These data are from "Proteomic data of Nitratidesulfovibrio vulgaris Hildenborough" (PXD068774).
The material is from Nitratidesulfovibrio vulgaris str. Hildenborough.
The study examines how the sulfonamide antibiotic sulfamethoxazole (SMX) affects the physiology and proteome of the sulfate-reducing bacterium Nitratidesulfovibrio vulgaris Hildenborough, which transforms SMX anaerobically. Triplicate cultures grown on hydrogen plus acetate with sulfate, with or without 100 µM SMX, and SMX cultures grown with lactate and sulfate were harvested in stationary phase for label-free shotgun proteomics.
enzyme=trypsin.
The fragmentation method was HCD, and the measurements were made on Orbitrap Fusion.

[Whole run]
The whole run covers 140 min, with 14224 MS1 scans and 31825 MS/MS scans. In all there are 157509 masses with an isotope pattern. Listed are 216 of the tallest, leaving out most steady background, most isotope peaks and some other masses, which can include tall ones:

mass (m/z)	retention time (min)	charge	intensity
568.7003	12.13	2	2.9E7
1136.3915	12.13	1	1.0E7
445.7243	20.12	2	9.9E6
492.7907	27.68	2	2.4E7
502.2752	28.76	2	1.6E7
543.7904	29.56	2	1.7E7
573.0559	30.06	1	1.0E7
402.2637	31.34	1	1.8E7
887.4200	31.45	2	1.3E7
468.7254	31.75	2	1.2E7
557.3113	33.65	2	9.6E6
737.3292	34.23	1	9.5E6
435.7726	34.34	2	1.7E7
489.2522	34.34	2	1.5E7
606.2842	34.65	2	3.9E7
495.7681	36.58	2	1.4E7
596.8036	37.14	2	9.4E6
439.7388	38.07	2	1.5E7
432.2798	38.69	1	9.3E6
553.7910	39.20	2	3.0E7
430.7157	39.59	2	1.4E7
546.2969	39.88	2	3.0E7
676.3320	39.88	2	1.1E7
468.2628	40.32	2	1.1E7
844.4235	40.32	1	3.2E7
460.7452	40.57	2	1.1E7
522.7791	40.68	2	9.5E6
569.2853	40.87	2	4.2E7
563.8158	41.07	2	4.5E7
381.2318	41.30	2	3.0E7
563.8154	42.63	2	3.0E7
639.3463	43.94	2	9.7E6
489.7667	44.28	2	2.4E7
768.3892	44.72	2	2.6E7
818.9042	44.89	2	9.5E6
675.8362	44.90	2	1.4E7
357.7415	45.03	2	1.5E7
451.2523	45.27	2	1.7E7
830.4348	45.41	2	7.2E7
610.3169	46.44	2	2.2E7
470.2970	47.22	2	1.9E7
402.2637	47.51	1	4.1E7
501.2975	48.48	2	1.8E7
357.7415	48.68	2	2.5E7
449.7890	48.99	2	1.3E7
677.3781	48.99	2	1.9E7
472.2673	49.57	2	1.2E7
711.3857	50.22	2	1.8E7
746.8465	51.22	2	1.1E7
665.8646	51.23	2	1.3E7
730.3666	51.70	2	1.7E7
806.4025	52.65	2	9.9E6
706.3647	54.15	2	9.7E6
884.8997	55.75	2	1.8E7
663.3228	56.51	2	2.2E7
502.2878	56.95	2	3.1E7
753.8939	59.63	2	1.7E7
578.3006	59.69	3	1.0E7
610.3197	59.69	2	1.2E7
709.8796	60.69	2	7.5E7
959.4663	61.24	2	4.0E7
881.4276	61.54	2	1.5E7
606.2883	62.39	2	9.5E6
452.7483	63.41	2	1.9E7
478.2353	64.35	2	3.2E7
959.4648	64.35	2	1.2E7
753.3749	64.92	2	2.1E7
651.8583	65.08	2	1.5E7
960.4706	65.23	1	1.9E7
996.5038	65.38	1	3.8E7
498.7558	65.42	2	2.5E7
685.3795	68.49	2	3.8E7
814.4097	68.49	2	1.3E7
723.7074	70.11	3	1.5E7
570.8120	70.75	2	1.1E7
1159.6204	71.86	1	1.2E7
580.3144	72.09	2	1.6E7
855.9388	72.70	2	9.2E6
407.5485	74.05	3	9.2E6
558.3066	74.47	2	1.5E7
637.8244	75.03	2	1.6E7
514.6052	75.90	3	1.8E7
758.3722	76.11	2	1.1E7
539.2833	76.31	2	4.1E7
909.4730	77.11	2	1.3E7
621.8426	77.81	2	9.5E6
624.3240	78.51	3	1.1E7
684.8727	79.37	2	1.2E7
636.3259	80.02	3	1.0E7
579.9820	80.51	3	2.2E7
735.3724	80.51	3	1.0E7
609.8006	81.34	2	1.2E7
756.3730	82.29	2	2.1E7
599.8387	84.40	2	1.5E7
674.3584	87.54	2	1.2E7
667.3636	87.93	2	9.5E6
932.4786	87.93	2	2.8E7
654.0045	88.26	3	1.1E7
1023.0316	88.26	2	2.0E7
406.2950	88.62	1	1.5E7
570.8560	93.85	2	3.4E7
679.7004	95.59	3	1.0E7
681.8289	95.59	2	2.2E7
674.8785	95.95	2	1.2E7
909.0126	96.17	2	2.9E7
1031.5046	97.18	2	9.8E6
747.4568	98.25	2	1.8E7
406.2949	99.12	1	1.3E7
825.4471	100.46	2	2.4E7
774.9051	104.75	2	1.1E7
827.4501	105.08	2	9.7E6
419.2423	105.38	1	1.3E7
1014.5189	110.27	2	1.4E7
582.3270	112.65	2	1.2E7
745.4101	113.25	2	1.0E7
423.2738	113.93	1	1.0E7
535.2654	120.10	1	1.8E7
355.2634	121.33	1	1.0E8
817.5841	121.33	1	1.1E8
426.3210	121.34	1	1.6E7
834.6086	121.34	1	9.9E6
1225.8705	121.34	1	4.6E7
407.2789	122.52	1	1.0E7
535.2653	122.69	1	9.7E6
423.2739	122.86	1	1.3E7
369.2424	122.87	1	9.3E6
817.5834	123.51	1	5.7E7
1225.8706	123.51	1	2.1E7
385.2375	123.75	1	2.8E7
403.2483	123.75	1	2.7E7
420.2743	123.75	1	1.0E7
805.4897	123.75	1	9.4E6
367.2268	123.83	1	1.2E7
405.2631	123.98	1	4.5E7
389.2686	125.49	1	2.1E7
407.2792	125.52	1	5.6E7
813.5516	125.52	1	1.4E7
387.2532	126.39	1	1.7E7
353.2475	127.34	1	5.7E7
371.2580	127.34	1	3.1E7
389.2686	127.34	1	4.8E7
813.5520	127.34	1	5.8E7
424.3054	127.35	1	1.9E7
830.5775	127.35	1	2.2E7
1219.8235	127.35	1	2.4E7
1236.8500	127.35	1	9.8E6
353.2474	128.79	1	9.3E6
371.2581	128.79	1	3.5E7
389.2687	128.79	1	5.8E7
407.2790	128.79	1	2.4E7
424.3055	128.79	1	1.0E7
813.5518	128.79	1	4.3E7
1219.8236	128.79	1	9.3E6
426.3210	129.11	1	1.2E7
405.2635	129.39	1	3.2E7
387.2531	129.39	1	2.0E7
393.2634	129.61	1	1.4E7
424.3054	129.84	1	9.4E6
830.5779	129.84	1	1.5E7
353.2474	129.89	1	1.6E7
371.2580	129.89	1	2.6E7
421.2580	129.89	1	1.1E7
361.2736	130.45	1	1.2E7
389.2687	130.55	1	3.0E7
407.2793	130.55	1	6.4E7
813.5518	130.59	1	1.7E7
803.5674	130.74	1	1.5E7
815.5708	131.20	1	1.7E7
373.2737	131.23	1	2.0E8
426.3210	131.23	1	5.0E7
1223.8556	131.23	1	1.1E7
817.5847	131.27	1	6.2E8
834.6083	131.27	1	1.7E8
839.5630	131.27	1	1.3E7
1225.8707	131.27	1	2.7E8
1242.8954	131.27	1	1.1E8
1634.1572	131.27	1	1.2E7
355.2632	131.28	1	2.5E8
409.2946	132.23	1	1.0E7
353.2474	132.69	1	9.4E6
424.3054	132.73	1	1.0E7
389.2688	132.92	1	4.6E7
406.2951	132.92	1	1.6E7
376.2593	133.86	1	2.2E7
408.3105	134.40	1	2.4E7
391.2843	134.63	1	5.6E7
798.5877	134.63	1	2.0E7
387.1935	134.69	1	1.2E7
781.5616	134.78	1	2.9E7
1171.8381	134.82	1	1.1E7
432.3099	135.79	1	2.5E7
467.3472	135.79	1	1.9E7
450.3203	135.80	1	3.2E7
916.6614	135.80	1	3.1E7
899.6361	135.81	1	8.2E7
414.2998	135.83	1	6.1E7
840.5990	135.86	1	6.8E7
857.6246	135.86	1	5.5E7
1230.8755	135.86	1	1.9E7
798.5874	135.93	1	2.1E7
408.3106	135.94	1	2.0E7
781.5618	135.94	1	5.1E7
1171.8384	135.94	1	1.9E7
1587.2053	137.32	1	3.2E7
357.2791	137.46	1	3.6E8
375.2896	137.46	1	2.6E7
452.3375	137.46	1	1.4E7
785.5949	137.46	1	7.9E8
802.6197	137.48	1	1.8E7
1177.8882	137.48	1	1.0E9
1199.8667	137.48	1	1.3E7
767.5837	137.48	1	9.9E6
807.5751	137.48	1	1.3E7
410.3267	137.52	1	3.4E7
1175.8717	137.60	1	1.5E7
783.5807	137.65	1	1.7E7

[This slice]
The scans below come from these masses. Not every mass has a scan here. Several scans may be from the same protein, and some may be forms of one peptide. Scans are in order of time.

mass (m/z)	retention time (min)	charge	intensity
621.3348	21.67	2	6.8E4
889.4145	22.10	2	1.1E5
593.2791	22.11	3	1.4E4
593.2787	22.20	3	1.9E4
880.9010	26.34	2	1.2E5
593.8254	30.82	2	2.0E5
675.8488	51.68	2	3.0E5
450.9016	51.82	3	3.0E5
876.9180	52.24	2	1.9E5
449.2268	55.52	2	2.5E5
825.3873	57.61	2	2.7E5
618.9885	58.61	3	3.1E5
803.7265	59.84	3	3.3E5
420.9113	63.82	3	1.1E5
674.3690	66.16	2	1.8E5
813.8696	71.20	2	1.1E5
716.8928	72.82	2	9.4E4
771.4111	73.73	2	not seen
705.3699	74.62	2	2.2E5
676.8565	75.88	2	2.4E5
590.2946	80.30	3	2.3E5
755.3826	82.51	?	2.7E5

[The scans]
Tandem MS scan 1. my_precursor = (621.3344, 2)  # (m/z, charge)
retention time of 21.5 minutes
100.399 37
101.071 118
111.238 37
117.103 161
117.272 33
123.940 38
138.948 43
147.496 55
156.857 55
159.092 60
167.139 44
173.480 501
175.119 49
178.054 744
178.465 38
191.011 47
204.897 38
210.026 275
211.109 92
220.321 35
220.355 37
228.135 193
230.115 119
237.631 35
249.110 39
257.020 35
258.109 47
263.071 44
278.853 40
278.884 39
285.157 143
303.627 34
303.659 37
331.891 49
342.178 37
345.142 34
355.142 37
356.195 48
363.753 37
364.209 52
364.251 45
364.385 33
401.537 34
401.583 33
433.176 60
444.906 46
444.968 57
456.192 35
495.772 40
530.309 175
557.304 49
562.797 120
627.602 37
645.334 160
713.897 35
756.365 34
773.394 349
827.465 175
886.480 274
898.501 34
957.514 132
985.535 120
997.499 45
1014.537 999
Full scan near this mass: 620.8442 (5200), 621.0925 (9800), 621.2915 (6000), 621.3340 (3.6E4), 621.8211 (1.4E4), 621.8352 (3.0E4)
Possible identities:
1. VQGAIQDQQVR: almost certain, 99%
Fragment annotation:
Imm-Q: 101.071
y1: 175.119
b2-NH3: 211.109
b2: 228.135
b3: 285.157
b4: 356.195
y4: 530.309
y10-H2O^2: 562.797
y5: 645.334
y6-NH3: 756.365
y6: 773.394
y7: 886.480
y8: 957.514
y9: 1014.537

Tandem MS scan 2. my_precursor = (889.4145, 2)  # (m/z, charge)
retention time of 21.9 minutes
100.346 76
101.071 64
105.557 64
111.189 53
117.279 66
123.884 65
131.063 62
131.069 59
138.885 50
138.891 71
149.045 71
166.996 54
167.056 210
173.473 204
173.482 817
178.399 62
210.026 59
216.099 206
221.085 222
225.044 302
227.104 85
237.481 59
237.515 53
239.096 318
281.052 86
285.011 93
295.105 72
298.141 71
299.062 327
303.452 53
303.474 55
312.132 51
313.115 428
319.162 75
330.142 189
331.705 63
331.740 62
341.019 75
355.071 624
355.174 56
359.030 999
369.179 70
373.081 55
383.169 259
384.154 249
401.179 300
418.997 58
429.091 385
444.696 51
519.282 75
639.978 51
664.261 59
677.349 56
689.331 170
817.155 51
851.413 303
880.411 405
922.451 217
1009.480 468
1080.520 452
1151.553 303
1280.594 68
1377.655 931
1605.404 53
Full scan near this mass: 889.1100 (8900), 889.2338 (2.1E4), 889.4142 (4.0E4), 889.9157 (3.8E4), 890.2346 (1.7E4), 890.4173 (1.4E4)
Possible identities:
1. QSNAPEAASASSGTSLGDK: almost certain, 99%
Fragment annotation:
a1: 101.071
b2: 216.099
int PE: 227.104
int APE: 298.141
b3-H2O: 312.132
b3-NH3: 313.115
y3: 319.162
b3: 330.142
int APEA: 369.179
b4-H2O: 383.169
b4-NH3: 384.154
b4: 401.179
y5: 519.282
y7: 677.349
y15^2: 689.331
y9: 851.413
prec-H2O^2: 880.411
y10: 922.451
y11: 1009.480
y12: 1080.520
y13: 1151.553
y14: 1280.594
y15: 1377.655

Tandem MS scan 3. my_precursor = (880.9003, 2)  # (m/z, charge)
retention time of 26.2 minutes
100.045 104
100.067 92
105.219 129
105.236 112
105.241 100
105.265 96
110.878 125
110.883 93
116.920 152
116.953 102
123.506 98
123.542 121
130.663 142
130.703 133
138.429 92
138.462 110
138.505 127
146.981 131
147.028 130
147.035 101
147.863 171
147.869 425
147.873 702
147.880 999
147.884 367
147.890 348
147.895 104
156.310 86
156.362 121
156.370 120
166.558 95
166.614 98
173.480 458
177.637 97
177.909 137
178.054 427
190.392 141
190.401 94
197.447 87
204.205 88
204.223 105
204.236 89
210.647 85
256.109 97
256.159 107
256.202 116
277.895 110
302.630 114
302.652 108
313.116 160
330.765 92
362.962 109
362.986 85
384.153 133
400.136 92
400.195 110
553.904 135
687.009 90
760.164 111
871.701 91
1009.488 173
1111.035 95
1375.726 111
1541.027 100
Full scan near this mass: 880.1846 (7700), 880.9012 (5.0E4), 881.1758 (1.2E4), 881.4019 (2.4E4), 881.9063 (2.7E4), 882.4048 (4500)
Against scan 2, this peptide measures about 17.03 Da lighter. Shared peaks include scan 2's y11. Shifted by that mass: scan 2's b3 to 313.116, b4 to 384.153.
Possible identities:
1. (pyro)-QSNAPEAASASSGTSLGDK: about even, 60%
Fragment annotation:
b3: 313.116
b4: 384.153
y11: 1009.488

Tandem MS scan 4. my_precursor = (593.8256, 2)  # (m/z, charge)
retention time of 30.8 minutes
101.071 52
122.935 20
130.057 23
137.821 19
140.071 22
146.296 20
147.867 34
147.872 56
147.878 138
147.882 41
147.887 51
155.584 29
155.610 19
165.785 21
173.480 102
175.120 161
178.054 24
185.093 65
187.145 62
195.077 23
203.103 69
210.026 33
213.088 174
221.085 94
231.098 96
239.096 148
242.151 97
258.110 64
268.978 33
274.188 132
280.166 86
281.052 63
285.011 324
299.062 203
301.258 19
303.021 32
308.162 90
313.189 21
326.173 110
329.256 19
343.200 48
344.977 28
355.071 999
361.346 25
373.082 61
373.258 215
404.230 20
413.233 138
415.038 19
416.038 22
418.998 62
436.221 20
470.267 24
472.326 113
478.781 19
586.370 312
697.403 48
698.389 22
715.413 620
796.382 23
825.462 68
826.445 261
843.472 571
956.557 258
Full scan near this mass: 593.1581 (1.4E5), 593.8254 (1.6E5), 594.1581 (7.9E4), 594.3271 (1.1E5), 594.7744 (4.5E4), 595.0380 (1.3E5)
Possible identities:
1. ETLQENVVVR: almost certain, 99%
Fragment annotation:
Imm-Q: 101.071
y1: 175.120
a2: 203.103
b2-H2O: 213.088
b2: 231.098
int LQ: 242.151
int QE: 258.110
y2: 274.188
int NVV: 313.189
b3-H2O: 326.173
int TLQ: 343.200
y3: 373.258
y7-H2O^2: 413.233
y8-NH3^2: 470.267
y4: 472.326
y8^2: 478.781
y5: 586.370
y6-H2O: 697.403
y6-NH3: 698.389
y6: 715.413
b7-H2O: 796.382
y7-H2O: 825.462
y7-NH3: 826.445
y7: 843.472
y8: 956.557

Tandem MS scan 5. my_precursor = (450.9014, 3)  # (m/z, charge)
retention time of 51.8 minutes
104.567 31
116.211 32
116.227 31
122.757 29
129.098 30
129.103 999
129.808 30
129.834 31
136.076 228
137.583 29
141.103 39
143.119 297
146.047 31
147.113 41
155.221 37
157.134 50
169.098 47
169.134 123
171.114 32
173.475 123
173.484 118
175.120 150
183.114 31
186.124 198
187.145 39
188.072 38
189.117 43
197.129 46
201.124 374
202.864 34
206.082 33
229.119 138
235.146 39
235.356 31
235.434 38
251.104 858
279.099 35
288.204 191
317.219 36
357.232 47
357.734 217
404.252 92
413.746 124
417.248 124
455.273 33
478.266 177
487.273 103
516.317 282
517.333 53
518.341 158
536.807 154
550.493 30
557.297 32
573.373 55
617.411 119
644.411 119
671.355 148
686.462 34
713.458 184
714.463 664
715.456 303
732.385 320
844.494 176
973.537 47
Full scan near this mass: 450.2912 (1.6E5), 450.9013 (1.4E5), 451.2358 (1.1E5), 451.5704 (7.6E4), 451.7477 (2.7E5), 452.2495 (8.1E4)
Possible identities:
1. DYVEEAKVELR: almost certain, 99%
Fragment annotation:
Imm-Y: 136.076
y1: 175.120
a2: 251.104
b2: 279.099
y2: 288.204
y7-H2O^2: 413.746
y3: 417.248
y8-H2O^2: 478.266
y8^2: 487.273
y4: 516.317
y9^2: 536.807
y5: 644.411
y6: 715.456
y7: 844.494
y8: 973.537
Probably mixed in: GKPVISGLK (2+), giving y1 147.113, b2 186.124, y3 317.219, y4 404.252, y5 517.333, y7 713.458

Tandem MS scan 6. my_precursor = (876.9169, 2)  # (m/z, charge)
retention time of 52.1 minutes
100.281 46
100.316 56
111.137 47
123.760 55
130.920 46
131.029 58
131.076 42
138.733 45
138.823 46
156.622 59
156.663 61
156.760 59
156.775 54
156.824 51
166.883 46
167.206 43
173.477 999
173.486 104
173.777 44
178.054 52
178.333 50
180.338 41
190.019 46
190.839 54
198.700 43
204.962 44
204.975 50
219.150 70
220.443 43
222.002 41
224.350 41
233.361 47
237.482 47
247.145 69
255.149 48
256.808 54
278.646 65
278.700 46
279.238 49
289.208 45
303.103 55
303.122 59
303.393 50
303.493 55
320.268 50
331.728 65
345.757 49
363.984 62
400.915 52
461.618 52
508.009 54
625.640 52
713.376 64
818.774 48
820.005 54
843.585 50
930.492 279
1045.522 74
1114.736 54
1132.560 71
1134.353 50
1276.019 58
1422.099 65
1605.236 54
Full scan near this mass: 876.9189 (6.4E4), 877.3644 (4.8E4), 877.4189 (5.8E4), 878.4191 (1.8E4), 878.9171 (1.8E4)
Possible identities:
1. VFTSDASDPLVEDTTR: highly likely, 90%
Fragment annotation:
a2: 219.150
b2: 247.145
y8: 930.492
y9: 1045.522
b11: 1132.560

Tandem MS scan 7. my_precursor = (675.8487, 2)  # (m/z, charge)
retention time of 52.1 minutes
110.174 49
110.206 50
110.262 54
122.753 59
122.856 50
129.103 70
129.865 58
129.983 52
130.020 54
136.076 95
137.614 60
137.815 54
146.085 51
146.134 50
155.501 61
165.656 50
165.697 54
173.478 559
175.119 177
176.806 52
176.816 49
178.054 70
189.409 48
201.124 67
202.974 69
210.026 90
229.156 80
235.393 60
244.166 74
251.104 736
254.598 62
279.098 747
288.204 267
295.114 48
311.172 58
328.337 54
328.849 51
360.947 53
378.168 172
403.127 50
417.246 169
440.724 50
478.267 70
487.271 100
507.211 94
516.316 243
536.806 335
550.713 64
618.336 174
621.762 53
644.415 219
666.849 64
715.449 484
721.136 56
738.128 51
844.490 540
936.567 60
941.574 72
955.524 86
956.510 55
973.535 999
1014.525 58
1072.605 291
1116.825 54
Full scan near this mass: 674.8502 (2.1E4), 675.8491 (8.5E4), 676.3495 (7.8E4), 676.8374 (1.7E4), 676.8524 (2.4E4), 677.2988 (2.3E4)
Same neutral mass as scan 5, at another charge and at about the same time. Shared peaks include that scan's y3, y4, y5, y6, y7, y8, y8^2 and y9^2.
Possible identities:
1. DYVEEAKVELR: almost certain, 99%
Fragment annotation:
Imm-Y: 136.076
y1: 175.119
a2: 251.104
b2: 279.098
y2: 288.204
b3: 378.168
y3: 417.246
y8-H2O^2: 478.267
y8^2: 487.271
b4: 507.211
y4: 516.316
y9^2: 536.806
y10^2: 618.336
y5: 644.415
prec-H2O^2: 666.849
y6: 715.449
y7: 844.490
y8-H2O: 955.524
y8-NH3: 956.510
y8: 973.535
y9: 1072.605

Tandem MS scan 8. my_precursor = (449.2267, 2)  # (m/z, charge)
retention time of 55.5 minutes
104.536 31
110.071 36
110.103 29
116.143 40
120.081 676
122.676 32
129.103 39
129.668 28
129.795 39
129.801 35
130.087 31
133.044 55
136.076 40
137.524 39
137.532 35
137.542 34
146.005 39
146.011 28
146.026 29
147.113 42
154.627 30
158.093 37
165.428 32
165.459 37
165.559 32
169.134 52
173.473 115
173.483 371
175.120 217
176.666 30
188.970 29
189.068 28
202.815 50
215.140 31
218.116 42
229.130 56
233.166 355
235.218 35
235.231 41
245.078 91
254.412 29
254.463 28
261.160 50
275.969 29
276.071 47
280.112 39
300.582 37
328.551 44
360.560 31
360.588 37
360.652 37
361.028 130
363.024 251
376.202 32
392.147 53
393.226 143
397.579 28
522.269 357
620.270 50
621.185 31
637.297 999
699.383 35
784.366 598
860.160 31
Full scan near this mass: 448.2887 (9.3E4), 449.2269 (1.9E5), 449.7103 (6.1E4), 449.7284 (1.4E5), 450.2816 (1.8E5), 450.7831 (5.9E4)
Possible identities:
1. LFDEFAR: almost certain, 99%
Fragment annotation:
Imm-F: 120.081
y1-NH3: 158.093
y1: 175.120
y2-NH3: 229.130
a2: 233.166
int DE: 245.078
b2: 261.160
y3-NH3: 376.202
int FDE: 392.147
y3: 393.226
y4: 522.269
y5-NH3: 620.270
y5: 637.297
y6: 784.366

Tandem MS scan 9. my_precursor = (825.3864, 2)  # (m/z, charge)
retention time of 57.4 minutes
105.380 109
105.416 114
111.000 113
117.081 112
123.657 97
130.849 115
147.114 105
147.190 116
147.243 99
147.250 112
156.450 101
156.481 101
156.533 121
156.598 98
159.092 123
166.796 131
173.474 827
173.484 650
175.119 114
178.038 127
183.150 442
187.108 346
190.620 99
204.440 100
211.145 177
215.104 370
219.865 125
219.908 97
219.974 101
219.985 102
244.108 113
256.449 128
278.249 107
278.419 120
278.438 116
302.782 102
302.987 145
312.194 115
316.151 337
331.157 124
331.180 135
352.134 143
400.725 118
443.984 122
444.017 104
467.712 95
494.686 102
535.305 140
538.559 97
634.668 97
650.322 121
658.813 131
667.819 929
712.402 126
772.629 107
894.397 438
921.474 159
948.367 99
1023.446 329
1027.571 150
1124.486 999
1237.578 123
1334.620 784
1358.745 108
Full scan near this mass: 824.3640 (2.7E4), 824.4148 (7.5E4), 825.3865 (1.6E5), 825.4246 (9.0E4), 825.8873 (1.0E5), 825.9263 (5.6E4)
Possible identities:
1. DVTPLTEDEDAAFAR: almost certain, 99%
Fragment annotation:
y1: 175.119
int PL-CO: 183.150
a2: 187.108
int PL: 211.145
b2: 215.104
int TPL: 312.194
b3: 316.151
y5: 535.305
y6: 650.322
y12-H2O^2: 658.813
y12^2: 667.819
y8: 894.397
y9: 1023.446
y10: 1124.486
y11: 1237.578
y12: 1334.620

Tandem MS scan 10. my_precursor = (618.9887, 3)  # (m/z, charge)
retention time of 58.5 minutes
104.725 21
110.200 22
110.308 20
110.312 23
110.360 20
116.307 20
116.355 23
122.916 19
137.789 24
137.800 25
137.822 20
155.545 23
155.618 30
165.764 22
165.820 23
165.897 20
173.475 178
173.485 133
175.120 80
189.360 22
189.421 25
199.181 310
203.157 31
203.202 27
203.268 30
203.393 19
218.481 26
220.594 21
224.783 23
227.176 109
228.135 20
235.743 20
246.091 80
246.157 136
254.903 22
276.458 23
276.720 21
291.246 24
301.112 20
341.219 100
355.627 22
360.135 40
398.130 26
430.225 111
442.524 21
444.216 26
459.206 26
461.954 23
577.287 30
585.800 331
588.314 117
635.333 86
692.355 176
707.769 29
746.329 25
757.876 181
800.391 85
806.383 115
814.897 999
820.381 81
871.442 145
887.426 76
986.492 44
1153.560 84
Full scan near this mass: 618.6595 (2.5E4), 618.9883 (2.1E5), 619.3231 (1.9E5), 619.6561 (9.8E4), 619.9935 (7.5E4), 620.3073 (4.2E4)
Possible identities:
1. IINMNVPVDRDNVEAR: almost certain, 99%
Fragment annotation:
y1: 175.120
a2: 199.181
b2: 227.176
int IN: 228.135
int NM: 246.091
y2: 246.157
b3: 341.219
int NMN: 360.135
y7^2: 430.225
int NMNV: 459.206
y10-NH3^2: 577.287
y10^2: 585.800
y5: 588.314
y11^2: 635.333
y12^2: 692.355
y13^2: 757.876
y14-NH3^2: 806.383
y14^2: 814.897
y15^2: 871.442
y10-NH3: 1153.560

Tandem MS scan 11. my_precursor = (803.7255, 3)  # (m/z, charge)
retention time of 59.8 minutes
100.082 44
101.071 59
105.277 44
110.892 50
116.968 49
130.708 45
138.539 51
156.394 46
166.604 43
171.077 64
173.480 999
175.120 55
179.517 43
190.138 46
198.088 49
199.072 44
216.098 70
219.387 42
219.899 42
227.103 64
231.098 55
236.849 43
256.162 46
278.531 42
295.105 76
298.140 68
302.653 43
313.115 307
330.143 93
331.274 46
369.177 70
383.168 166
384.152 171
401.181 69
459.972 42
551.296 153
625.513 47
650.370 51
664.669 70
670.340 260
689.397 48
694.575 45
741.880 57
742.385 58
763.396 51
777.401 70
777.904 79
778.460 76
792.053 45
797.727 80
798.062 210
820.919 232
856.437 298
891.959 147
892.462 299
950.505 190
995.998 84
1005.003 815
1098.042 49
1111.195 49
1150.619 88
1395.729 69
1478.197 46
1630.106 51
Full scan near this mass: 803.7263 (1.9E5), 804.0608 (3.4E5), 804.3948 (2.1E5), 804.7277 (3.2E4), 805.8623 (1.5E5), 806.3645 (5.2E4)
Against scan 2, this peptide measures about 631.34 Da heavier. Shared peaks include that scan's b2, b3 and b4. Moved by the same mass, divided by the ion's charge: that scan's y3 to 950.505 (y8 here), y5 to 1150.619 (y10 here), y15^2 to 1005.003 (y20^2 here).
Possible identities:
1. QSNAPEAASASSGTSLGDKVTQFR: almost certain, 99%
Fragment annotation:
a1: 101.071
y1: 175.120
b2-H2O: 198.088
b2-NH3: 199.072
b2: 216.098
int PE: 227.103
int APE: 298.140
b3-NH3: 313.115
b3: 330.143
int APEA: 369.177
b4-H2O: 383.168
b4-NH3: 384.152
b4: 401.181
y4: 551.296
y5: 650.370
y14^2: 741.880
y14^2 13C: 742.385
y15^2: 777.401
y15^2 13C: 777.904
y6: 778.460
prec-H2O^3: 797.727
prec-H2O^3 13C: 798.062
y16^2: 820.919
y17^2: 856.437
y18^2: 891.959
y18^2 13C: 892.462
y8: 950.505
y20-H2O^2: 995.998
y20^2: 1005.003
y10: 1150.619
y13: 1395.729

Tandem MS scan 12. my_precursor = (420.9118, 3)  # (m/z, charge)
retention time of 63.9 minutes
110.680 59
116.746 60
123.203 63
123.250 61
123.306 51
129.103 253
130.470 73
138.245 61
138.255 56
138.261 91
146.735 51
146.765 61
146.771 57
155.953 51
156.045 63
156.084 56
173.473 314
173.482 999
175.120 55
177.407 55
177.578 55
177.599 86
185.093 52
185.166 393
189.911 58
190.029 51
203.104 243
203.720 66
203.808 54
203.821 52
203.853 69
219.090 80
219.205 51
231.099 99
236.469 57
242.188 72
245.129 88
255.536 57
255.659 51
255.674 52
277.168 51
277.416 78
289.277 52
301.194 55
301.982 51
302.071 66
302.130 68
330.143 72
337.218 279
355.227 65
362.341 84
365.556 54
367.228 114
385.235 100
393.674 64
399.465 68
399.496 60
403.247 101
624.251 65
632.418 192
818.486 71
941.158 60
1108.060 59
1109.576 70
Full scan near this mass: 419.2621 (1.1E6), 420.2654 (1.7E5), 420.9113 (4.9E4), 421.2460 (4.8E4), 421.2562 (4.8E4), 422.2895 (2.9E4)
Possible identities: no confident match

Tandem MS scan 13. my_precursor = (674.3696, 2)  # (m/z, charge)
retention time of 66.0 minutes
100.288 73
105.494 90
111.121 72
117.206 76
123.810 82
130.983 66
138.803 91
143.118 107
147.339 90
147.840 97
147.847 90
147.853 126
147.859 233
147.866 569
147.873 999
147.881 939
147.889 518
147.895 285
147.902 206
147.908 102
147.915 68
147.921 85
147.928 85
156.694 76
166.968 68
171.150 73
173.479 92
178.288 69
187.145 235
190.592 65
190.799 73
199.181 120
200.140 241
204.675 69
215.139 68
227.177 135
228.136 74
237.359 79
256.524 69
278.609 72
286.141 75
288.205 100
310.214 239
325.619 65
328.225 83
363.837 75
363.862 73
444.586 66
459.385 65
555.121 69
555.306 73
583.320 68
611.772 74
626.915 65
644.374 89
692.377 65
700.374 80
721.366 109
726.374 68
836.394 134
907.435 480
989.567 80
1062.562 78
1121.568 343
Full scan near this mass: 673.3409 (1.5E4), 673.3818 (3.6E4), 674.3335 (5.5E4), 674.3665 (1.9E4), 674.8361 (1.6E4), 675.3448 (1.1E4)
Possible identities:
1. ILTIADTGVGMTR: highly likely, 90%
Fragment annotation:
a2: 199.181
b2: 227.177
b3-H2O: 310.214
b3: 328.225
y7: 721.366
y8: 836.394
y9: 907.435
y11: 1121.568

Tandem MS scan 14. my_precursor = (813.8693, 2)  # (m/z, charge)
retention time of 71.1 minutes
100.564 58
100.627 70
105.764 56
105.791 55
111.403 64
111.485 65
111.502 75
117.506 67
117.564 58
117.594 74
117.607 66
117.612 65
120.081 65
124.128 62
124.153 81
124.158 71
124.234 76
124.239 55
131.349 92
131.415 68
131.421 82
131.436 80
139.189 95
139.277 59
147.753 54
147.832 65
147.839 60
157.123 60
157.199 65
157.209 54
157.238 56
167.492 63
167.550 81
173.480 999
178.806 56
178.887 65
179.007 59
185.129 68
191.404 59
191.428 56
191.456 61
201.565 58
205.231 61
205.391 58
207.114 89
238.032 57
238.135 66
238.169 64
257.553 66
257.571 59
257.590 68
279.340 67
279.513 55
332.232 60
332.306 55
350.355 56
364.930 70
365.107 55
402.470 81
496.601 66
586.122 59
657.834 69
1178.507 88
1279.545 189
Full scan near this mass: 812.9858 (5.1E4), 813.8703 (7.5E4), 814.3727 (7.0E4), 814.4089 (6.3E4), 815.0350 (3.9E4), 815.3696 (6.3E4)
Possible identities:
1. FSITDEQYADFYK: about even, 60%
Fragment annotation:
Imm-F: 120.081
a2: 207.114
y9: 1178.507
y10: 1279.545

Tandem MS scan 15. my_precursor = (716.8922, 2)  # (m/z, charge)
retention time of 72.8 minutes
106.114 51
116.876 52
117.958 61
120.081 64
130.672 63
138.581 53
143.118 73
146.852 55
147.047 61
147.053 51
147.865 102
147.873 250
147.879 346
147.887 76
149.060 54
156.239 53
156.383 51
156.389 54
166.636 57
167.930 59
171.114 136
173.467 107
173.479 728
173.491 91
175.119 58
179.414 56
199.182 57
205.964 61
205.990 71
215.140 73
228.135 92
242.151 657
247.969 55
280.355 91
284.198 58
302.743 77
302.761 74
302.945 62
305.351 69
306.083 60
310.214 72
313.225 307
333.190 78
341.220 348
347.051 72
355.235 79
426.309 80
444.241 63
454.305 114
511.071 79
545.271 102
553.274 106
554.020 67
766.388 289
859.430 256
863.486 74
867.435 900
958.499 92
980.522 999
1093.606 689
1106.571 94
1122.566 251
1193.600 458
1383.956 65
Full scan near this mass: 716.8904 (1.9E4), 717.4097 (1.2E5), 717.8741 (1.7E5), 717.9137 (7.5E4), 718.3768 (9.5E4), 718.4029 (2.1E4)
Possible identities:
1. ITLFVNSLPDTGR: more likely than not, 80%
Fragment annotation:
Imm-F: 120.081
y1: 175.119
b2: 215.140
b3-H2O: 310.214
y3: 333.190
y5: 545.271
y8: 859.430
y9: 958.499
Probably mixed in: IGAVLLTVNTNYR (2+), giving b2 171.114, b3 242.151, b4 341.220, b5 454.305, y4 553.274, y6 766.388, y7 867.435, y8 980.522, y9 1093.606

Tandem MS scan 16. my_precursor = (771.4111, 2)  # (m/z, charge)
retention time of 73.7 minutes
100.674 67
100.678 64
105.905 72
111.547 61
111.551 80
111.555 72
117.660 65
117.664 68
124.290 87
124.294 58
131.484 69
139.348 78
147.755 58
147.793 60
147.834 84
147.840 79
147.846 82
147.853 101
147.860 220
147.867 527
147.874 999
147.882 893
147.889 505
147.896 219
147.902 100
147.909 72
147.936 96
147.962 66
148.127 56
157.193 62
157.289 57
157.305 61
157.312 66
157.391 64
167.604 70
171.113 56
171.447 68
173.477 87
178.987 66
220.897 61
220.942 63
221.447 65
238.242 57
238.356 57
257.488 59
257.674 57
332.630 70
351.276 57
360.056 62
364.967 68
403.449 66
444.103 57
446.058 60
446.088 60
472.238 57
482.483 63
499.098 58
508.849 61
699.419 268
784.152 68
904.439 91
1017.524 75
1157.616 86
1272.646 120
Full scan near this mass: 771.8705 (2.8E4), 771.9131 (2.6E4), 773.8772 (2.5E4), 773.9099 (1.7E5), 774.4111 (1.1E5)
Possible identities:
1. GIVDTEDLPLNISR: highly likely, 90%
Fragment annotation:
b2: 171.113
y6: 699.419
y10: 1157.616
y11: 1272.646

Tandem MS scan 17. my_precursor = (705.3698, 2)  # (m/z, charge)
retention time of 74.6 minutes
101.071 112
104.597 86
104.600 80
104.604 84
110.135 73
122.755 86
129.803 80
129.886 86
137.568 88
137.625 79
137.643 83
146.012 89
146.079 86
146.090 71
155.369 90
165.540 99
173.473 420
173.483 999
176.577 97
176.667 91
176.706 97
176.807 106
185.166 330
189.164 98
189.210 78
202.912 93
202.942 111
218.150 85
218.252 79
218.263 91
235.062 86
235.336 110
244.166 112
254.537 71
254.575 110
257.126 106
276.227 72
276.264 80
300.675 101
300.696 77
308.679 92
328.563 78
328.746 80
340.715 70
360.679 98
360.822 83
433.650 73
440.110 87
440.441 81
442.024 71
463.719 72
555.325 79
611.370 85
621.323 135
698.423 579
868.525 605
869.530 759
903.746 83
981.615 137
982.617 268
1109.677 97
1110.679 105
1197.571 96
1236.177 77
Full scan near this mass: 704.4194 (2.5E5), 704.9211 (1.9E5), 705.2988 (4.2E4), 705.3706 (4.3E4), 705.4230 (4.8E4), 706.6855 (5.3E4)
Possible identities:
1. VIDFNSLYDVPK: highly likely, 90%
Fragment annotation:
a2: 185.166
y2: 244.166
y5: 621.323
y10: 1197.571

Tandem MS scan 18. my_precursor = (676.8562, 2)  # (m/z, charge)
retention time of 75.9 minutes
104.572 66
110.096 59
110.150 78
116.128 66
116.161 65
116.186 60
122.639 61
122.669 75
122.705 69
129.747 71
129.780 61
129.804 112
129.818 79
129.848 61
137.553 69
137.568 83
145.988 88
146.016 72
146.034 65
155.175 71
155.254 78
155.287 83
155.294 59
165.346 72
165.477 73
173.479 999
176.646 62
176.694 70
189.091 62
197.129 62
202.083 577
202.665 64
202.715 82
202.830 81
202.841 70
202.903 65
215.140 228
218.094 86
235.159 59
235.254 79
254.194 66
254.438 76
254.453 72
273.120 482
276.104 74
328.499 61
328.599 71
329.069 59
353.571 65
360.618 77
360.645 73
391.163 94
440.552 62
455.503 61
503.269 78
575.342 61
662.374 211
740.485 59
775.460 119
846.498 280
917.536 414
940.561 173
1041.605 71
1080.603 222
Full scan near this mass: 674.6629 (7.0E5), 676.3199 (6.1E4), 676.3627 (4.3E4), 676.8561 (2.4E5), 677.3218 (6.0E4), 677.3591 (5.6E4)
Possible identities:
1. SNAYAALSSLVEK: almost certain, 99%
Fragment annotation:
b2: 202.083
b3: 273.120
y5: 575.342
y6: 662.374
y7: 775.460
y8: 846.498
y9: 917.536
y10: 1080.603

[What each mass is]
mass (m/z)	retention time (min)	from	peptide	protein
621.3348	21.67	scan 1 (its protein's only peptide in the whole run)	VQGAIQDQQVR	DVU_1981 (rests on one peptide)
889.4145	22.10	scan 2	QSNAPEAASASSGTSLGDK	secE
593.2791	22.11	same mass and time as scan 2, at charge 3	QSNAPEAASASSGTSLGDK	secE
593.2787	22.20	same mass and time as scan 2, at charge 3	QSNAPEAASASSGTSLGDK	secE
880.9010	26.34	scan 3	(pyro)-QSNAPEAASASSGTSLGDK (uncertain)	secE, if the peptide is right
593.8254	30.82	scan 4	ETLQENVVVR	htpG
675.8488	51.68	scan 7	DYVEEAKVELR	secE
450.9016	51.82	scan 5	DYVEEAKVELR	secE
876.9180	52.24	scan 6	VFTSDASDPLVEDTTR	htpG
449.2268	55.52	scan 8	LFDEFAR	Heat shock protein, Hsp20 family (Q729B1)
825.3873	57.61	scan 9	DVTPLTEDEDAAFAR	htpG
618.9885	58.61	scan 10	IINMNVPVDRDNVEAR	Heat shock protein, Hsp20 family (Q729B1)
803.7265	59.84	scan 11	QSNAPEAASASSGTSLGDKVTQFR	secE
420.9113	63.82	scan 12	unknown	-
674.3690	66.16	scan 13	ILTIADTGVGMTR	htpG
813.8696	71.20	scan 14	FSITDEQYADFYK (uncertain)	htpG, if the peptide is right
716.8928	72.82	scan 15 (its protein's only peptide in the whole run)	ITLFVNSLPDTGR (uncertain)	TRAP transporter, DctQ subunit (Q72E73), if the peptide is right (rests on one peptide)
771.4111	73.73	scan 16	GIVDTEDLPLNISR	htpG
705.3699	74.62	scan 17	VIDFNSLYDVPK	Heat shock protein, Hsp20 family (Q729B1)
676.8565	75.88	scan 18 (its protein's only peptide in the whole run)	SNAYAALSSLVEK	Transcription regulator TrmB N-terminal domain-containing protein (Q728N6) (rests on one peptide)
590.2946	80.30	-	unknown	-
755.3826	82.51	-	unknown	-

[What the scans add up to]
- Scans 2, 5, 7 and 11: 3 peptides of Protein translocase subunit SecE (secE, Q727D3). These scans cover residues 5-39 of its 83 residues. Scan 3 may belong here too.
- Scans 4, 6, 9, 13 and 16: 5 peptides of Chaperone protein HtpG (htpG, Q728G0). These scans cover residues 76-88, 317-340, 495-509 and 582-597 of its 637 residues. Scan 14 may belong here too.
- Scans 8, 10 and 17: 3 peptides of Heat shock protein, Hsp20 family (DVU_2441, Q729B1). These scans cover residues 2-13, 18-24 and 96-111 of its 136 residues.